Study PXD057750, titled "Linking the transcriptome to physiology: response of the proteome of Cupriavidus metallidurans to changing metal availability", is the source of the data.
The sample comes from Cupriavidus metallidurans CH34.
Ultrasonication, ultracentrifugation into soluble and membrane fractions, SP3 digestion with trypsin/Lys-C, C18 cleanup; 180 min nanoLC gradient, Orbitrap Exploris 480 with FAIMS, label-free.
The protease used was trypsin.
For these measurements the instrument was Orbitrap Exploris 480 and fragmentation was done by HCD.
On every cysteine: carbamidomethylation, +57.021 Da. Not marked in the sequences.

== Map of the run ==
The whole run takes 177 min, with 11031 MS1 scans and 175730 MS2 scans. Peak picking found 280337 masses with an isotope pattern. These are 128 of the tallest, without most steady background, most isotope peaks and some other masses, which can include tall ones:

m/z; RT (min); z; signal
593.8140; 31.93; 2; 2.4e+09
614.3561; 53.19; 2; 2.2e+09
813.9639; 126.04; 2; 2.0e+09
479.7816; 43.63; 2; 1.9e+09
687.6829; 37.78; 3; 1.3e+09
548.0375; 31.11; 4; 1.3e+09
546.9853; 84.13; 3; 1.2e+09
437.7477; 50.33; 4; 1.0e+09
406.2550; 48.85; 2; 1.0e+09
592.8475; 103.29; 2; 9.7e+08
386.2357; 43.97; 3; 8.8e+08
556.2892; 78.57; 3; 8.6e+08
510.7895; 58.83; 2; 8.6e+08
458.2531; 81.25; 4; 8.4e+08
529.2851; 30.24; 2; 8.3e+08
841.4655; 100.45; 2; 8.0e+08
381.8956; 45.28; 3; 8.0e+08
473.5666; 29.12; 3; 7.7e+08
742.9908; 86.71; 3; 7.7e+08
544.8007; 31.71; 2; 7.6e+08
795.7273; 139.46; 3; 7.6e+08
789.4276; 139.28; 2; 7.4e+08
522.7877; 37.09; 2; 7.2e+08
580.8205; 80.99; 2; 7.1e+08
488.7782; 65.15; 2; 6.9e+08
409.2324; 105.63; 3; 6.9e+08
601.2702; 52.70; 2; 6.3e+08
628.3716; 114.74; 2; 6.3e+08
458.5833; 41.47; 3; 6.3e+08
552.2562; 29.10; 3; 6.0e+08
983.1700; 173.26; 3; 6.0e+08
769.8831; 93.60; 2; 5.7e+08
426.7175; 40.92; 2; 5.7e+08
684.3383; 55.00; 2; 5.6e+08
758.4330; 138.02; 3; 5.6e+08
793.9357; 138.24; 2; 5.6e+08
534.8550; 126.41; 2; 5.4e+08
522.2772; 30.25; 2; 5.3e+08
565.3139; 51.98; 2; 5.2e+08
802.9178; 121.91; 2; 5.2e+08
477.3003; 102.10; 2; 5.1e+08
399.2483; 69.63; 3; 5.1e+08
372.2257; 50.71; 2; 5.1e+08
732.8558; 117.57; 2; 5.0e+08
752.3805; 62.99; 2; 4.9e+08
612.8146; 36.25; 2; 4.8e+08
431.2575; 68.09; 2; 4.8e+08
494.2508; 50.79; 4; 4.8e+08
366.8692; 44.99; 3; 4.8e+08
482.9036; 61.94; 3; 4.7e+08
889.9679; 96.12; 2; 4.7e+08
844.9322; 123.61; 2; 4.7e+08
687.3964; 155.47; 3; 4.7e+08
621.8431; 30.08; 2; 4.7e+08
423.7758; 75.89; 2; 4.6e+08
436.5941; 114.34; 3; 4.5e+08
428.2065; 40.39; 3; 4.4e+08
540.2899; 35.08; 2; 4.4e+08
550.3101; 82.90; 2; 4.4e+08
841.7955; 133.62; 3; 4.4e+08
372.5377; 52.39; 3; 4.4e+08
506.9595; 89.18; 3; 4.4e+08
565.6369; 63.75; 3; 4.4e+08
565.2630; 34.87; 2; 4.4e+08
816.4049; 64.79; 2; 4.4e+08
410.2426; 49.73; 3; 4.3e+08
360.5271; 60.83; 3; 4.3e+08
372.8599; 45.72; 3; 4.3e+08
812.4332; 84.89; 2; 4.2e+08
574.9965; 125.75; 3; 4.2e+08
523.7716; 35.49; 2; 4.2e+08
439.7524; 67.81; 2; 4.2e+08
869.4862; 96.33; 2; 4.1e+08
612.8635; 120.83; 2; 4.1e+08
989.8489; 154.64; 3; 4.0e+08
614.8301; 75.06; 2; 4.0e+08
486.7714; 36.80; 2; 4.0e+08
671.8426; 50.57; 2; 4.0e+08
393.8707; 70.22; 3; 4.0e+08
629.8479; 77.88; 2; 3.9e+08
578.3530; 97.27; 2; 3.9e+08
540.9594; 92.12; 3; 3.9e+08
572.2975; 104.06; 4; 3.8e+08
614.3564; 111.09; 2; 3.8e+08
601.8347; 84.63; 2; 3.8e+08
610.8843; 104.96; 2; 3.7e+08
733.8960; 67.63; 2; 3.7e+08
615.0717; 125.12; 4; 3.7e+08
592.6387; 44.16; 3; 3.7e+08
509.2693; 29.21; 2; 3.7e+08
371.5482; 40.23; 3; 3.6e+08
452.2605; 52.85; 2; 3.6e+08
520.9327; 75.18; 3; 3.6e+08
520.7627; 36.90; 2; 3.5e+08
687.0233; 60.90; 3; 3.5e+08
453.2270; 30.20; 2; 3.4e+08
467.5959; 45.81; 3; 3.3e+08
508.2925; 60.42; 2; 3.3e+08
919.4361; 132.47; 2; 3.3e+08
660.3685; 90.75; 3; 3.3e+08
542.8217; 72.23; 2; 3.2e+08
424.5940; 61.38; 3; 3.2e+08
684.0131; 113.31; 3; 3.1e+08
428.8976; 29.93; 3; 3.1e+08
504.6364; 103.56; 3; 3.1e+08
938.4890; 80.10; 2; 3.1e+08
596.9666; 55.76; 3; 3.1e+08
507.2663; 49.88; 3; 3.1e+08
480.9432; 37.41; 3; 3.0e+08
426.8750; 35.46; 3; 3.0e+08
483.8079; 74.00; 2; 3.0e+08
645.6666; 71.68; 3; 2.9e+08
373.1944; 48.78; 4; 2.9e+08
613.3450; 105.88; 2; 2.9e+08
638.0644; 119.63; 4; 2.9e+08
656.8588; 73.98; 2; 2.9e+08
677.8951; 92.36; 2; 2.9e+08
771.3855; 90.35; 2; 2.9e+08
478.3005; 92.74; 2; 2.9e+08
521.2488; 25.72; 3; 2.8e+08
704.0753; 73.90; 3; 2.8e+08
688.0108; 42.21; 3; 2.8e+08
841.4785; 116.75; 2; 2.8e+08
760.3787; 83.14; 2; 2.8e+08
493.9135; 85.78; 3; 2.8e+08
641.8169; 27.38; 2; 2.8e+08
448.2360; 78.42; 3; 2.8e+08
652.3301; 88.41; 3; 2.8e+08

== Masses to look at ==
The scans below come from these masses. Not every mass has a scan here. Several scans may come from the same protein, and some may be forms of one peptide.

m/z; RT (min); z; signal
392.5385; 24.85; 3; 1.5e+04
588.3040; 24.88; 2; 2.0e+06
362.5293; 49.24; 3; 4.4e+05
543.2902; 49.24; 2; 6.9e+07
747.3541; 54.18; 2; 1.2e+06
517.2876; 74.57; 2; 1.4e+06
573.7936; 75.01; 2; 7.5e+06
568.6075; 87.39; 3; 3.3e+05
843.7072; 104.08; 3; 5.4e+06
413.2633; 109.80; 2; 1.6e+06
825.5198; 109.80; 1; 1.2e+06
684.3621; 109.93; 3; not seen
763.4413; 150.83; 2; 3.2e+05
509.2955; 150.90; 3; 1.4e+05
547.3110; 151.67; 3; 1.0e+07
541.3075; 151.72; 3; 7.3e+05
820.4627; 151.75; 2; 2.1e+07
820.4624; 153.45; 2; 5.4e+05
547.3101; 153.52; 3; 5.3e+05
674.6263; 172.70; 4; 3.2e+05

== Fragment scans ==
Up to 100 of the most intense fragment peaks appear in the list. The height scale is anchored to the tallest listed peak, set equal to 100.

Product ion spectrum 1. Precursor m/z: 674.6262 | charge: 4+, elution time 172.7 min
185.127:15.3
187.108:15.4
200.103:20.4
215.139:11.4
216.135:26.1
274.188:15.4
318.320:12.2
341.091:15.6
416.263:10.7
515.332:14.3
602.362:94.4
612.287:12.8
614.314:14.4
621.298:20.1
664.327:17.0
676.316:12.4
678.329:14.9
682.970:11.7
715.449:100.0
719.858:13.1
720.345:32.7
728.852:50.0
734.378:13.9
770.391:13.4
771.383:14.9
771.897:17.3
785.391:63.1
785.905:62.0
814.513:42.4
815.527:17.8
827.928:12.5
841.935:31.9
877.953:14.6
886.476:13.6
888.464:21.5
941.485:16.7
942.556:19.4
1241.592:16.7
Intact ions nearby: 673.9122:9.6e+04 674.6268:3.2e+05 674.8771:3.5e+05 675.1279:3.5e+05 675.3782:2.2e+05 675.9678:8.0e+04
Peaks accounted for:
- 715.45: y(6)
- 602.36: y(5)
- 785.39: b(15)++
- 728.85: b(14)++
- 814.51: y(7)
- 720.35: b(14)-NH3++
- 841.94: b(16)++
- 216.14: b(2)
- 200.10: internal AQ
- 942.56: y(8)
- 664.33: b(13)++
- 941.49: b(18)++
- 274.19: y(2)
- 185.13: internal LA
- 515.33: y(4)
- 719.86: b(14)-H2O++
Possible sequences: {"SKPGSAFTELHATELLAQVLSQLVR": "90%"}
Protein: Beta-ketoadipyl CoA thiolase (paaE, Q1LCW1)

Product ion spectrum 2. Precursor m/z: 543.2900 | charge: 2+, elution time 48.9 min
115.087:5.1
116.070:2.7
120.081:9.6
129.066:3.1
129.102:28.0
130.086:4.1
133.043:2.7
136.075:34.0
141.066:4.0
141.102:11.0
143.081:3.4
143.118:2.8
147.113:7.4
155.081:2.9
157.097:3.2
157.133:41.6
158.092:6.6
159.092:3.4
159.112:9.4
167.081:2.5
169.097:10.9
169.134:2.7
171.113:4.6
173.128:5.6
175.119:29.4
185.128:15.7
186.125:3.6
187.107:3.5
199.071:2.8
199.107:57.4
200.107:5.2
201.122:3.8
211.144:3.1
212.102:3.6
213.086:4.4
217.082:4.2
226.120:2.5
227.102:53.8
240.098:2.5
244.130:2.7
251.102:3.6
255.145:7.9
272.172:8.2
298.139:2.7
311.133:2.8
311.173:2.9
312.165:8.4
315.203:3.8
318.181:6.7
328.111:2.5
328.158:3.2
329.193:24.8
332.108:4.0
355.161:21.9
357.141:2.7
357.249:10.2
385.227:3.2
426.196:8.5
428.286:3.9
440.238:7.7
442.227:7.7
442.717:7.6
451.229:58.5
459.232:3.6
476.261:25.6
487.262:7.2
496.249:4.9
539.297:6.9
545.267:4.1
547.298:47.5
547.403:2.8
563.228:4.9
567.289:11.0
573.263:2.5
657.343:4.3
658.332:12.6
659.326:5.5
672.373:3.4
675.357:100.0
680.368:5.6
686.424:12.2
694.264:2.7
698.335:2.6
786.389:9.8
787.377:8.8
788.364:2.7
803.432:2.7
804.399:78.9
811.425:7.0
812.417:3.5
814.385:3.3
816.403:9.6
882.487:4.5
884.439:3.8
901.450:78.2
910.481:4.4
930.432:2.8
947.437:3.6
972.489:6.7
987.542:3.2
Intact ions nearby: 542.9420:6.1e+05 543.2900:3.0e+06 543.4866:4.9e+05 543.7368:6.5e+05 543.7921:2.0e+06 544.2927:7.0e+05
Peaks accounted for:
- 675.36: y(6)
- 804.40: y(7)
- 901.45: y(8)
- 451.23: y(8)++
- 199.11: internal PE-CO
- 227.10: internal PE
- 547.30: y(5)
- 157.13: a(2)
- 175.12: y(1)
- 476.26: y(4)
- 329.19: y(3)
- 355.16: internal PEQ
- 185.13: b(2)
- 658.33: y(6)-NH3
- 141.10: internal AP-CO
- 169.10: internal AP
- 786.39: y(7)-H2O
- 120.08: imm(F)
- 787.38: y(7)-NH3
- 426.20: internal APEQ
- 312.17: y(3)-NH3
- 272.17: y(2)
- 255.15: y(2)-NH3
- 442.23: y(8)-H2O++
- 442.72: y(8)-NH3++
- 972.49: y(9)
- 158.09: y(1)-NH3
- 459.23: y(4)-NH3
- 155.08: internal GP
- 298.14: internal APE
- 573.26: internal PEQAF
Possible sequences: {"LAPEQAFGPR": "99%"}
Protein: Peptidyl-prolyl cis-trans isomerase (fkpB, Q1LJD4)

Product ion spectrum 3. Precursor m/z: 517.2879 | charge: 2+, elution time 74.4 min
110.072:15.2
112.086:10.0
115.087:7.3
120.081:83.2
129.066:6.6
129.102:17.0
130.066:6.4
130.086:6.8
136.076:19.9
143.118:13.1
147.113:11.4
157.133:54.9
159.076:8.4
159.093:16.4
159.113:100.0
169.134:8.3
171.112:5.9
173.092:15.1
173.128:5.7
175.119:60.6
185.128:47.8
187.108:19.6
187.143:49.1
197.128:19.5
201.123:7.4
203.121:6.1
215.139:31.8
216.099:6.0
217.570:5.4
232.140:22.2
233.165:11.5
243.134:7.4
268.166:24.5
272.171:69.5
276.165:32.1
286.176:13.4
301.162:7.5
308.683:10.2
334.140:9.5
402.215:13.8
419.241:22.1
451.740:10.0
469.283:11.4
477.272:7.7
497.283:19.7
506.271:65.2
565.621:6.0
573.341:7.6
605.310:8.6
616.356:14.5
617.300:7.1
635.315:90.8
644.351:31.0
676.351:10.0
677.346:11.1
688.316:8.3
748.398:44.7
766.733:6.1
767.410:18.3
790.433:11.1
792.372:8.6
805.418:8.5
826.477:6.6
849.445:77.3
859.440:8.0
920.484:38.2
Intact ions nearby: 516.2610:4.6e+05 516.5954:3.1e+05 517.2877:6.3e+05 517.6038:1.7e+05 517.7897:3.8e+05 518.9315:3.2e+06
Peaks accounted for:
- 635.32: y(5)
- 120.08: imm(F)
- 849.45: y(7)
- 506.27: y(4)
- 175.12: y(1)
- 157.13: a(2)
- 187.14: internal TL-CO
- 185.13: b(2)
- 748.40: y(6)
- 920.48: y(8)
- 215.14: internal TL
- 268.17: b(3)-H2O
- 419.24: y(3)
- 197.13: internal TL-H2O
- 173.09: internal AT
- 402.22: y(3)-NH3
- 286.18: b(3)
- 451.74: y(8)-H2O++
- 112.09: imm(R-NH3)
- 243.13: internal LE
- 617.30: y(5)-H2O
Possible sequences: {"LATLESPFR": "99%"}
Protein: Beta-ketoadipyl CoA thiolase (paaE, Q1LCW1)

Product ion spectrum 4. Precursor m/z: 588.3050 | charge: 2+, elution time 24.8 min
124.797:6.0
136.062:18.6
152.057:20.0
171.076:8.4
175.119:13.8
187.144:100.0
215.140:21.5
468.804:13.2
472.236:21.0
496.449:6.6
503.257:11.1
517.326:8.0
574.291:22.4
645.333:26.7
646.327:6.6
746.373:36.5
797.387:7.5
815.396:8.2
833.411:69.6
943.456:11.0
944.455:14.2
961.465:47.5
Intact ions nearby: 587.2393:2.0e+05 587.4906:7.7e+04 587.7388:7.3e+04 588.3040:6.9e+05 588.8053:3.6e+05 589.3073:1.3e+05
Peaks accounted for:
- 187.14: a(2)
- 833.41: y(8)
- 961.47: y(9)
- 746.37: y(7)
- 645.33: y(6)
- 574.29: y(5)
- 215.14: b(2)
- 472.24: y(9)-H2O++
- 944.46: y(9)-NH3
- 175.12: y(1)
- 503.26: y(4)
- 943.46: y(9)-H2O
- 815.40: y(8)-H2O
Possible sequences: {"TLQSTAAQAER": "99%"}
Protein: Peptidyl-prolyl cis-trans isomerase (fkpB, Q1LJD4)

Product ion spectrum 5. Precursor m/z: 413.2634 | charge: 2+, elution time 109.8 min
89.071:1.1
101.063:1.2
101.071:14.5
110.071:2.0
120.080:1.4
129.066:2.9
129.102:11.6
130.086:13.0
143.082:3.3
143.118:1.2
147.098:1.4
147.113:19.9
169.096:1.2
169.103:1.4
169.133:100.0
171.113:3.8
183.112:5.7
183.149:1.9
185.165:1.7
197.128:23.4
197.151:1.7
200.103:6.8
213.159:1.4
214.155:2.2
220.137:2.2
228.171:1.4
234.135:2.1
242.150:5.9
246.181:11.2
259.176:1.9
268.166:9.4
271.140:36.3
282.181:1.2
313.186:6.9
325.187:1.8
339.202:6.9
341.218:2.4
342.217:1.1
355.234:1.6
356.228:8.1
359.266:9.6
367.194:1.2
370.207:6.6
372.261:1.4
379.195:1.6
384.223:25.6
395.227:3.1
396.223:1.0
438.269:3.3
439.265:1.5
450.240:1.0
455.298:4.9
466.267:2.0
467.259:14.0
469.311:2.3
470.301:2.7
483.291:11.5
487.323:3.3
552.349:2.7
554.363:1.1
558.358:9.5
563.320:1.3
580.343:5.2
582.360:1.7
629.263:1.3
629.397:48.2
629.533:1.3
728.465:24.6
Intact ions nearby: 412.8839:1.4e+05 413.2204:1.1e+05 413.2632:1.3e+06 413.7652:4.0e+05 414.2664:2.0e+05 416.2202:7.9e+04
Peaks accounted for:
- 271.14: b(3)
- 147.11: y(1)
- 467.26: b(5)
- 130.09: y(1)-NH3
- 129.10: y(1)-H2O
- 246.18: y(2)
- 359.27: y(3)
- 580.34: b(6)
- 552.35: a(6)
- 439.27: a(5)
- 228.17: y(2)-H2O
- 563.32: b(6)-NH3
Possible sequences: {"NGVPVLVK": "85%"}
Protein: Heavy metal cation tricomponent efflux pump ZneA(CzcA-like) (zneA, Q1LCD8)

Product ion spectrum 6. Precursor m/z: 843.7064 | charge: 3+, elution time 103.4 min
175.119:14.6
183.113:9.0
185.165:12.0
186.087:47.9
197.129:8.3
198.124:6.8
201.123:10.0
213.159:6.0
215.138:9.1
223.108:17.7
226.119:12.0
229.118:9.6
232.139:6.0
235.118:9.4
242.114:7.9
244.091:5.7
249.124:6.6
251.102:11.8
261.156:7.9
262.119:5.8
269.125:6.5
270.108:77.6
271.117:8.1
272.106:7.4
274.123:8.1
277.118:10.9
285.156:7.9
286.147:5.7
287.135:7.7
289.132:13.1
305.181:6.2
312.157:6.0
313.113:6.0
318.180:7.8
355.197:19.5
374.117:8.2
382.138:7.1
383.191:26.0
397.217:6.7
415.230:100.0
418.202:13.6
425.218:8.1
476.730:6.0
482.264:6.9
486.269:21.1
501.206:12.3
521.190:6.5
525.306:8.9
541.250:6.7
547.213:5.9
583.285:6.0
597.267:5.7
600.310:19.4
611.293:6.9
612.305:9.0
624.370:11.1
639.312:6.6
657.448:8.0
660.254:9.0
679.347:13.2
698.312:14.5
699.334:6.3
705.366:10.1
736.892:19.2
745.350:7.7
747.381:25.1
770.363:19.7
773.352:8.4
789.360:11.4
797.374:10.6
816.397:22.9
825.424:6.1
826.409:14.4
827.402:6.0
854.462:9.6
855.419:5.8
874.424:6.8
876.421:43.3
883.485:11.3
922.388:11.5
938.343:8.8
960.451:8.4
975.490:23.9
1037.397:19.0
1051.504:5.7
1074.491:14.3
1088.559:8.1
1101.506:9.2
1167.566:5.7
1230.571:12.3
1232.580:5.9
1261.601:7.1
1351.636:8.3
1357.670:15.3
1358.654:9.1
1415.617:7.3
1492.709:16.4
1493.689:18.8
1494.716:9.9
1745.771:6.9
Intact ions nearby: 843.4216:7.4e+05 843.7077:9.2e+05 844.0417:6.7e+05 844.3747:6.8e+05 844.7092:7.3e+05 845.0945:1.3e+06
Peaks accounted for:
- 415.23: y(5)
- 270.11: internal PGD
- 876.42: y(9)
- 383.19: internal PGDL
- 747.38: y(8)
- 975.49: y(10)
- 486.27: y(6)
- 600.31: y(7)
- 1357.67: y(14)
- 679.35: y(14)++
- 226.12: internal APG
- 938.34: b(8)
- 374.12: internal EED
- 1088.56: y(11)
- 261.16: y(3)
- 318.18: y(4)
- 482.26: internal PGDLV
- 521.19: internal FEED
- 269.13: internal PGGG
- 313.11: b(3)-H2O
- 583.29: y(7)-NH3
- 547.21: b(5)-H2O
- 244.09: b(2)
Possible sequences: {"ENSSFEEDYAPGDLVEFNAPGGGK": "99%"}
Protein: Peptidyl-prolyl cis-trans isomerase (fkpB, Q1LJD4)

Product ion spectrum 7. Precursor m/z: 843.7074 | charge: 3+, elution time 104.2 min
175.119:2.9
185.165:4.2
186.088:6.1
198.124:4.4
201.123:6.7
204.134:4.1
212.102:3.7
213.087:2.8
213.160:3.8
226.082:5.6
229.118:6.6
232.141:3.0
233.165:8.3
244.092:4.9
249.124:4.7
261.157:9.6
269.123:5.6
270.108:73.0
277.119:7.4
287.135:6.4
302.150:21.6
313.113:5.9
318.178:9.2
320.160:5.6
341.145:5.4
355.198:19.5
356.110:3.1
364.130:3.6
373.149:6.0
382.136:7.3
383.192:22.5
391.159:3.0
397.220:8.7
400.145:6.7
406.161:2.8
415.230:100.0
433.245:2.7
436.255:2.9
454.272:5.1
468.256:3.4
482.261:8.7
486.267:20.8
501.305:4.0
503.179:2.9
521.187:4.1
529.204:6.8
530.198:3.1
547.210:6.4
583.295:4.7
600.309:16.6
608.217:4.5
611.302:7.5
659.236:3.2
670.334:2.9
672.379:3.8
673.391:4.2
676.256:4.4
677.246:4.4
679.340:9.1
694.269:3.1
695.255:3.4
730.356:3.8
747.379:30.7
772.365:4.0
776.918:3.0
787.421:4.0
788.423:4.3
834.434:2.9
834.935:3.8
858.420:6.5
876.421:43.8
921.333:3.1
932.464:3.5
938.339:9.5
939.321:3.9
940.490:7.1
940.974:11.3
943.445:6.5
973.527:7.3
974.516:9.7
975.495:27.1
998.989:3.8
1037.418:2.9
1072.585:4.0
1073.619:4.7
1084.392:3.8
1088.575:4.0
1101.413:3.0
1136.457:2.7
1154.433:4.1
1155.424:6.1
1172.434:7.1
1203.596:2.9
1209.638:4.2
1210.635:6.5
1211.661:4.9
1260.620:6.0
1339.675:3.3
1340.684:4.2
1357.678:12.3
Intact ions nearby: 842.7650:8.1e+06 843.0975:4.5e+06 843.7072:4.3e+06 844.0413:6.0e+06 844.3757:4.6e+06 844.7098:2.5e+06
The same precursor as scan 6. Shared peaks include scan 6's y(6), y(7), y(8), y(9), y(10), y(11), y(14) and y(14)++.
Peaks accounted for:
- 415.23: y(5)
- 270.11: internal PGD
- 876.42: y(9)
- 747.38: y(8)
- 975.50: y(10)
- 383.19: internal PGDL
- 486.27: y(6)
- 600.31: y(7)
- 1357.68: y(14)
- 261.16: y(3)
- 938.34: b(8)
- 318.18: y(4)
- 679.34: y(14)++
- 482.26: internal PGDLV
- 611.30: internal PGDLVE
- 277.12: internal FE
- 1172.43: b(10)
- 201.12: internal DL-CO
- 400.15: b(4)-H2O
- 229.12: internal DL
- 858.42: y(9)-H2O
- 547.21: b(5)-H2O
- 186.09: internal NA
- 1155.42: b(10)-NH3
- 373.15: internal EFN-H2O
- 1260.62: y(13)
- 313.11: b(3)-H2O
- 226.08: b(2)-H2O
- 269.12: internal PGGG
- 341.15: internal APGD
- 244.09: b(2)
- 249.12: internal FE-CO
- 677.25: b(6)-NH3
- 676.26: b(6)-H2O
- 1340.68: y(14)-H2O 13C
- 185.17: internal LV-CO
- 204.13: y(2)
- 521.19: internal FEED
- 1154.43: b(10)-H2O
- 1088.58: y(11)
- 213.16: internal LV
- 730.36: y(8)-NH3
- 212.10: internal PGG
- 1339.68: y(14)-H2O
- 694.27: b(6)
- 391.16: internal EFN
- 1101.41: b(9)
- 670.33: y(14)-H2O++
- 1203.60: y(12)
- 406.16: internal FEE
Possible sequences: {"ENSSFEEDYAPGDLVEFNAPGGGK": "99%"}
Protein: Peptidyl-prolyl cis-trans isomerase (fkpB, Q1LJD4)

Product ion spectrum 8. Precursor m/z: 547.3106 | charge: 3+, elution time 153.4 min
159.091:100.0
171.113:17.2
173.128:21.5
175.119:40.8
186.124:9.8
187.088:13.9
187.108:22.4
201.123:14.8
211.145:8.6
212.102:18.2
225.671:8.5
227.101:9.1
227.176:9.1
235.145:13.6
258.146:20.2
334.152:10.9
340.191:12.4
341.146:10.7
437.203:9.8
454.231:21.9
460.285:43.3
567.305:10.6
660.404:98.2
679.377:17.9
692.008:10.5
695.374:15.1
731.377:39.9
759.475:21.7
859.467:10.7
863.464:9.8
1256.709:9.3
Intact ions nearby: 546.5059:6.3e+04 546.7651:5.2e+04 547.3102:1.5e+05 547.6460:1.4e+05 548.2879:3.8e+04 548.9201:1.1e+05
Peaks accounted for:
- 159.09: imm(W)
- 660.40: y(6)
- 460.29: y(4)
- 175.12: y(1)
- 187.11: internal VS
- 454.23: b(4)
- 759.48: y(7)
- 173.13: internal SL-CO
- 212.10: b(2)
- 695.37: b(6)
- 201.12: internal SL
- 341.15: b(3)
- 567.31: b(5)
- 437.20: b(4)-NH3
- 186.12: y(3)-H2O++
- 227.10: internal PE
- 227.18: internal LL
Possible sequences: {"NPELLQWVSLATLR": "99%"}
Protein: Peptidyl-prolyl cis-trans isomerase (fkpB, Q1LJD4)

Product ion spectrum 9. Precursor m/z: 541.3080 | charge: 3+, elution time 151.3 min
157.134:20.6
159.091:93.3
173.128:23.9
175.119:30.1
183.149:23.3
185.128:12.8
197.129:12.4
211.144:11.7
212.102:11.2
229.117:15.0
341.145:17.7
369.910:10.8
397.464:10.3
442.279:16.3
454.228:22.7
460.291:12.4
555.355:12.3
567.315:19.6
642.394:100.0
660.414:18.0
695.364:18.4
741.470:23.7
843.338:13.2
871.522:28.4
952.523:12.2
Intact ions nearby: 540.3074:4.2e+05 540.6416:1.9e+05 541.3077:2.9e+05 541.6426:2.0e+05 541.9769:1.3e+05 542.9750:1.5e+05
Peaks accounted for: no ion series assigned
Possible sequences: not identified

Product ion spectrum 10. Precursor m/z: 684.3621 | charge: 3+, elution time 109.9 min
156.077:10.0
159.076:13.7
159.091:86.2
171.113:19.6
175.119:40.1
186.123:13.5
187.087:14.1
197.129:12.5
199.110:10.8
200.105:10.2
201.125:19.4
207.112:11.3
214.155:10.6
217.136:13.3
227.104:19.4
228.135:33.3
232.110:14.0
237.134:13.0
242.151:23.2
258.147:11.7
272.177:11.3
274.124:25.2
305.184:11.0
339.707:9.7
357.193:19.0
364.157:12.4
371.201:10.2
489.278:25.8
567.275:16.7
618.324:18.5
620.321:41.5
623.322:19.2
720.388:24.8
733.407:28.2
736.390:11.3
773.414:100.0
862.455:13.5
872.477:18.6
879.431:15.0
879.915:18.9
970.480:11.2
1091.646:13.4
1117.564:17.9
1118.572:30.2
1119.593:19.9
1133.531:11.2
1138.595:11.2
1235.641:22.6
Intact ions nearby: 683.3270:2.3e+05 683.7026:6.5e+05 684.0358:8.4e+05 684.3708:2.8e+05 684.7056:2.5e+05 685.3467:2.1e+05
Peaks accounted for:
- 773.41: y(7)
- 159.09: imm(W)
- 175.12: y(1)
- 1235.64: y(11)
- 171.11: b(2)
- 357.19: b(3)
- 872.48: y(8)
- 618.32: y(11)++
- 1138.60: y(10)
- 200.11: internal AAG
Possible sequences: {"VAWLAAGFPEHVPATTIDR": "90%"}
Protein: Beta-ketoadipyl CoA thiolase (paaE, Q1LCW1)

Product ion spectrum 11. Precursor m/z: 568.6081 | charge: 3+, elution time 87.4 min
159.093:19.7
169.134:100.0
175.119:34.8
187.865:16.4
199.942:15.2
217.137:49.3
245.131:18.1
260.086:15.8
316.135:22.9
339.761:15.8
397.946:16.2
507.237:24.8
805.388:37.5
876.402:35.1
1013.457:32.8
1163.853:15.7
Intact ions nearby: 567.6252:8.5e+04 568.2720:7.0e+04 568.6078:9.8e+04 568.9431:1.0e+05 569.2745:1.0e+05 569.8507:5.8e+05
Peaks accounted for:
- 217.14: a(2)
- 876.40: y(8)
- 175.12: y(1)
- 1013.46: y(9)
- 507.24: y(9)++
- 245.13: b(2)
- 260.09: internal DSG
Possible sequences: {"LMTTMLHALEDSGER": "85%"}
Protein: Beta-ketoadipyl CoA thiolase (paaE, Q1LCW1)

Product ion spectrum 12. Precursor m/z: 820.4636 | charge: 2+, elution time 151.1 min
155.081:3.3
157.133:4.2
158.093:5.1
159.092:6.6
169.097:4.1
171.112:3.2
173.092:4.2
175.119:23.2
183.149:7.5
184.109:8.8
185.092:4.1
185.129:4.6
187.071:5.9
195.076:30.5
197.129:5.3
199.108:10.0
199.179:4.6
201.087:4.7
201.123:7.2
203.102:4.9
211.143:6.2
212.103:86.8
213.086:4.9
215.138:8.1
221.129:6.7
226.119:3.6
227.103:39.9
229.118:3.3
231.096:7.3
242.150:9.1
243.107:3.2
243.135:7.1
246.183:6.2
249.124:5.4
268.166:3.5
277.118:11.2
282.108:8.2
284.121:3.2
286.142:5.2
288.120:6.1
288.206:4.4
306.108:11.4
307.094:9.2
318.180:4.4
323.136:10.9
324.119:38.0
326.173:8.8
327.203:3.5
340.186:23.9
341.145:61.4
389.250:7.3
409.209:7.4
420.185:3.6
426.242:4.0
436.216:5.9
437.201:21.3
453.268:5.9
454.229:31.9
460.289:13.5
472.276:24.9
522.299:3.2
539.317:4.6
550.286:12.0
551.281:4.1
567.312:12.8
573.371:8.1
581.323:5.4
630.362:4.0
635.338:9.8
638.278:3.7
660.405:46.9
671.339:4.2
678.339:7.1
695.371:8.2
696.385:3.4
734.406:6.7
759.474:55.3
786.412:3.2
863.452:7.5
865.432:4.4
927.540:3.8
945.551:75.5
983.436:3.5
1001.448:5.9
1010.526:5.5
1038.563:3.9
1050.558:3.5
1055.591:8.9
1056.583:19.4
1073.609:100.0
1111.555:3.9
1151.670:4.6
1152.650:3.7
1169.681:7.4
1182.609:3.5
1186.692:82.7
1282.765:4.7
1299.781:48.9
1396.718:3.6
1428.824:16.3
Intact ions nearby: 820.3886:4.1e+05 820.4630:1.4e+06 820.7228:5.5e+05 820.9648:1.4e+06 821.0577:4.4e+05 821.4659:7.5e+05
Same neutral mass as scan 8, in a different charge state, but 2 min earlier. Shared peaks include that scan's b(3), b(4), b(5), b(6), y(1), y(4), y(6) and y(7).
Peaks accounted for:
- 1073.61: y(9)
- 212.10: b(2)
- 1186.69: y(10)
- 945.55: y(8)
- 341.15: b(3)
- 759.47: y(7)
- 1299.78: y(11)
- 660.41: y(6)
- 227.10: internal PE
- 324.12: b(3)-NH3
- 454.23: b(4)
- 195.08: b(2)-NH3
- 340.19: internal PEL
- 175.12: y(1)
- 437.20: b(4)-NH3
- 1056.58: y(9)-NH3
- 1428.82: y(12)
- 460.29: y(4)
- 567.31: b(5)
- 550.29: b(5)-NH3
- 323.14: b(3)-H2O
- 199.11: internal PE-CO
- 242.15: internal LQ
- 1055.59: y(9)-H2O
- 184.11: a(2)
- 695.37: b(6)
- 573.37: y(5)
- 215.14: internal TL
- 389.25: y(3)
- 201.12: internal SL
- 243.14: internal EL
- 678.34: b(6)-NH3
- 159.09: imm(W)
- 436.22: b(4)-H2O
- 453.27: internal PELL
- 197.13: internal TL-H2O
- 158.09: y(1)-NH3
- 539.32: a(5)
- 185.13: internal LA
- 288.21: y(2)
- 173.09: internal AT
- 157.13: internal LA-CO
- 927.54: y(8)-H2O
- 155.08: internal AT-H2O
Possible sequences: {"NPELLQWVSLATLR": "99%"}
Protein: Peptidyl-prolyl cis-trans isomerase (fkpB, Q1LJD4)
Looks chimeric with: TEGVADDELAFEATFEVYPEVK (3+, m/z 820.39): b(2) 231.10, y(2) 246.18, b(3) 288.12, y(4) 472.28, y(5) 635.34, y(6) 734.41, y(7) 863.45, b(10) 1001.45, y(10) 1182.61

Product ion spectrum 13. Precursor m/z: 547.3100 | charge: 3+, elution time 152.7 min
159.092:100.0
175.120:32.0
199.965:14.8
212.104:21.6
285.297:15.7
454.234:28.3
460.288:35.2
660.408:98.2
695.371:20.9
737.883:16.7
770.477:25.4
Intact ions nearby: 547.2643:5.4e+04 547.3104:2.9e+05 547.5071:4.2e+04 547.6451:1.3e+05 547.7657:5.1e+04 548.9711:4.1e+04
Same precursor as scan 8. The peaks in common include that scan's b(2), b(4), b(6), y(1), y(4) and y(6).
Peaks accounted for:
- 159.09: imm(W)
- 660.41: y(6)
- 460.29: y(4)
- 175.12: y(1)
- 454.23: b(4)
- 212.10: b(2)
- 695.37: b(6)
Possible sequences: {"NPELLQWVSLATLR": "90%"}
Protein: Peptidyl-prolyl cis-trans isomerase (fkpB, Q1LJD4)

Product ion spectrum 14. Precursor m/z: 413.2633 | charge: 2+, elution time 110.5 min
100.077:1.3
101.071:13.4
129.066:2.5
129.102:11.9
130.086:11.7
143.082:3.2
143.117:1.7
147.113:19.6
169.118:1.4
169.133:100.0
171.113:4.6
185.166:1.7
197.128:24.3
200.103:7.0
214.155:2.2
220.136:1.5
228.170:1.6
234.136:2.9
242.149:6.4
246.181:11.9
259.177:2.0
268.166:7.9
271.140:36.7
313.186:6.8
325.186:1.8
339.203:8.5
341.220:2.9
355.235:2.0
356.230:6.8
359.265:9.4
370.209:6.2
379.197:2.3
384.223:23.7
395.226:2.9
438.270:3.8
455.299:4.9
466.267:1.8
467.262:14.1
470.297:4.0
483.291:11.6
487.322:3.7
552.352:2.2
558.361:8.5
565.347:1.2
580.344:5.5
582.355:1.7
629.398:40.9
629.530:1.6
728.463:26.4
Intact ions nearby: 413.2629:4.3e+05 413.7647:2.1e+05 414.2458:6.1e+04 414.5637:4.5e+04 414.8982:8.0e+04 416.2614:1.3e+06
Same precursor as scan 5. Recurring here: scan 5's b(3), b(5), b(6), y(1), y(2) and y(3).
Peaks accounted for:
- 271.14: b(3)
- 147.11: y(1)
- 467.26: b(5)
- 246.18: y(2)
- 129.10: y(1)-H2O
- 130.09: y(1)-NH3
- 359.27: y(3)
- 580.34: b(6)
- 552.35: a(6)
- 228.17: y(2)-H2O
Possible sequences: {"NGVPVLVK": "90%"}
Protein: Heavy metal cation tricomponent efflux pump ZneA(CzcA-like) (zneA, Q1LCD8)

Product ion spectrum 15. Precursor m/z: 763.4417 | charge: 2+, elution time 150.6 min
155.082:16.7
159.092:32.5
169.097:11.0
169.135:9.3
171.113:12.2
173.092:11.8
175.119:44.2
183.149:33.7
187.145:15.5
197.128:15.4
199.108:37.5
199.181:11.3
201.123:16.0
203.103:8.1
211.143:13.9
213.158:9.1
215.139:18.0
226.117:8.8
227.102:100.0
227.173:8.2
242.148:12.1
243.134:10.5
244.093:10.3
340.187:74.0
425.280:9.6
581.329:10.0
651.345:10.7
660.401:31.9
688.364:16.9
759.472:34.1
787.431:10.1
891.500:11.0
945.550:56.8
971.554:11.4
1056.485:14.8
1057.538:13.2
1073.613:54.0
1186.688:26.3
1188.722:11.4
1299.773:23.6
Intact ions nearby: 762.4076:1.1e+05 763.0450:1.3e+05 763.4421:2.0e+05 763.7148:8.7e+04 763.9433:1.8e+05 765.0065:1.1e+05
Against scan 13, this peptide measures about 114.04 Da lighter. Recurring here: that scan's y(1) and y(6). Shifted by that mass: that scan's b(4) to 340.19 (b(3) here), b(6) to 581.33 (b(5) here).
Peaks accounted for:
- 227.10: b(2)
- 340.19: b(3)
- 945.55: y(8)
- 1073.61: y(9)
- 175.12: y(1)
- 199.11: a(2)
- 759.47: y(7)
- 159.09: imm(W)
- 660.40: y(6)
- 1186.69: y(10)
- 1299.77: y(11)
- 215.14: internal TL
- 155.08: internal AT-H2O
- 201.12: internal SL
- 187.15: internal TL-CO
- 197.13: internal TL-H2O
- 242.15: internal LQ
- 173.09: internal AT
- 243.13: internal EL
- 581.33: b(5)
Possible sequences: {"PELLQWVSLATLR": "99%"}
Protein: Peptidyl-prolyl cis-trans isomerase (fkpB, Q1LJD4)

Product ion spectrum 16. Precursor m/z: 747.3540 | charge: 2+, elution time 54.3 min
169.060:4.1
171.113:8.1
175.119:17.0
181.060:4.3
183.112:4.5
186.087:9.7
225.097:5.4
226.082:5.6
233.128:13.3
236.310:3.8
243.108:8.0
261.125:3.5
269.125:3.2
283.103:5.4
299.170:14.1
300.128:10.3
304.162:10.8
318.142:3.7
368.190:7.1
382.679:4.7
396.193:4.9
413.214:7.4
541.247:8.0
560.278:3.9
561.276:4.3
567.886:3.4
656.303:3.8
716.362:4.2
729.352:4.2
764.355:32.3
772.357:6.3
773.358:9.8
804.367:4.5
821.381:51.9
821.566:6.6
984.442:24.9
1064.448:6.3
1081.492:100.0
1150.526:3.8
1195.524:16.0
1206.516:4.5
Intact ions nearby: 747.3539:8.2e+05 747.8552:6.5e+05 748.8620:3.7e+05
Peaks accounted for:
- 1081.49: y(9)
- 821.38: y(7)
- 764.36: y(6)
- 984.44: y(8)
- 175.12: y(1)
- 1195.52: y(10)
- 299.17: b(3)
- 233.13: internal PY-CO
- 304.16: y(2)
- 300.13: internal GQN
- 186.09: internal GQ
- 171.11: b(2)
- 243.11: internal QN
- 541.25: y(9)++
- 413.21: b(4)
- 396.19: b(4)-NH3
- 382.68: y(6)++
- 656.30: b(6)-NH3
- 318.14: internal PYG
- 261.13: internal PY
Possible sequences: {"IGQNPYGPSFEER": "99%"}
Protein: Beta-ketoadipyl CoA thiolase (paaE, Q1LCW1)

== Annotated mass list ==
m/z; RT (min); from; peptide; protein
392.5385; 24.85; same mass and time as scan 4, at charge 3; TLQSTAAQAER; fkpB
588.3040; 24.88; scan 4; TLQSTAAQAER; fkpB
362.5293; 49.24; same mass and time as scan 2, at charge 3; LAPEQAFGPR; fkpB
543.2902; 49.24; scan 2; LAPEQAFGPR; fkpB
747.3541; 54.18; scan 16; IGQNPYGPSFEER; paaE
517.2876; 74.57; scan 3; LATLESPFR; paaE
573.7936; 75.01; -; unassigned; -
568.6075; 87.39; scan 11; LMTTMLHALEDSGER; paaE
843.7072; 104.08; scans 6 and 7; ENSSFEEDYAPGDLVEFNAPGGGK; fkpB
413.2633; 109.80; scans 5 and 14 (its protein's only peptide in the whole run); NGVPVLVK; zneA (rests on one peptide)
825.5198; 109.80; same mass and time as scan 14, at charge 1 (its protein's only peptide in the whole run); NGVPVLVK; zneA (rests on one peptide)
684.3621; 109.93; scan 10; VAWLAAGFPEHVPATTIDR; paaE
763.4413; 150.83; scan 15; PELLQWVSLATLR; fkpB
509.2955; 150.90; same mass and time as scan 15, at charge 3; PELLQWVSLATLR; fkpB
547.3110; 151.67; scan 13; NPELLQWVSLATLR; fkpB
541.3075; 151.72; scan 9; unassigned; -
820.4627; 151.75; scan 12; NPELLQWVSLATLR; fkpB
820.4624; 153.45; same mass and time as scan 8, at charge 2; NPELLQWVSLATLR; fkpB
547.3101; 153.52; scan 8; NPELLQWVSLATLR; fkpB
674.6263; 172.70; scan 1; SKPGSAFTELHATELLAQVLSQLVR; paaE

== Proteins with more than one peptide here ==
- Scans 1, 3, 10, 11 and 16: 5 peptides of Beta-ketoadipyl CoA thiolase (paaE, Q1LCW1). These scans cover residues 17-41, 71-89, 131-143, 218-226 and 357-371 of its 392 residues.
- Scans 2, 4, 6, 7, 8, 12, 13 and 15: 5 peptides of Peptidyl-prolyl cis-trans isomerase (fkpB, Q1LJD4). These scans cover residues 11-21 and 89-136 of its 172 residues.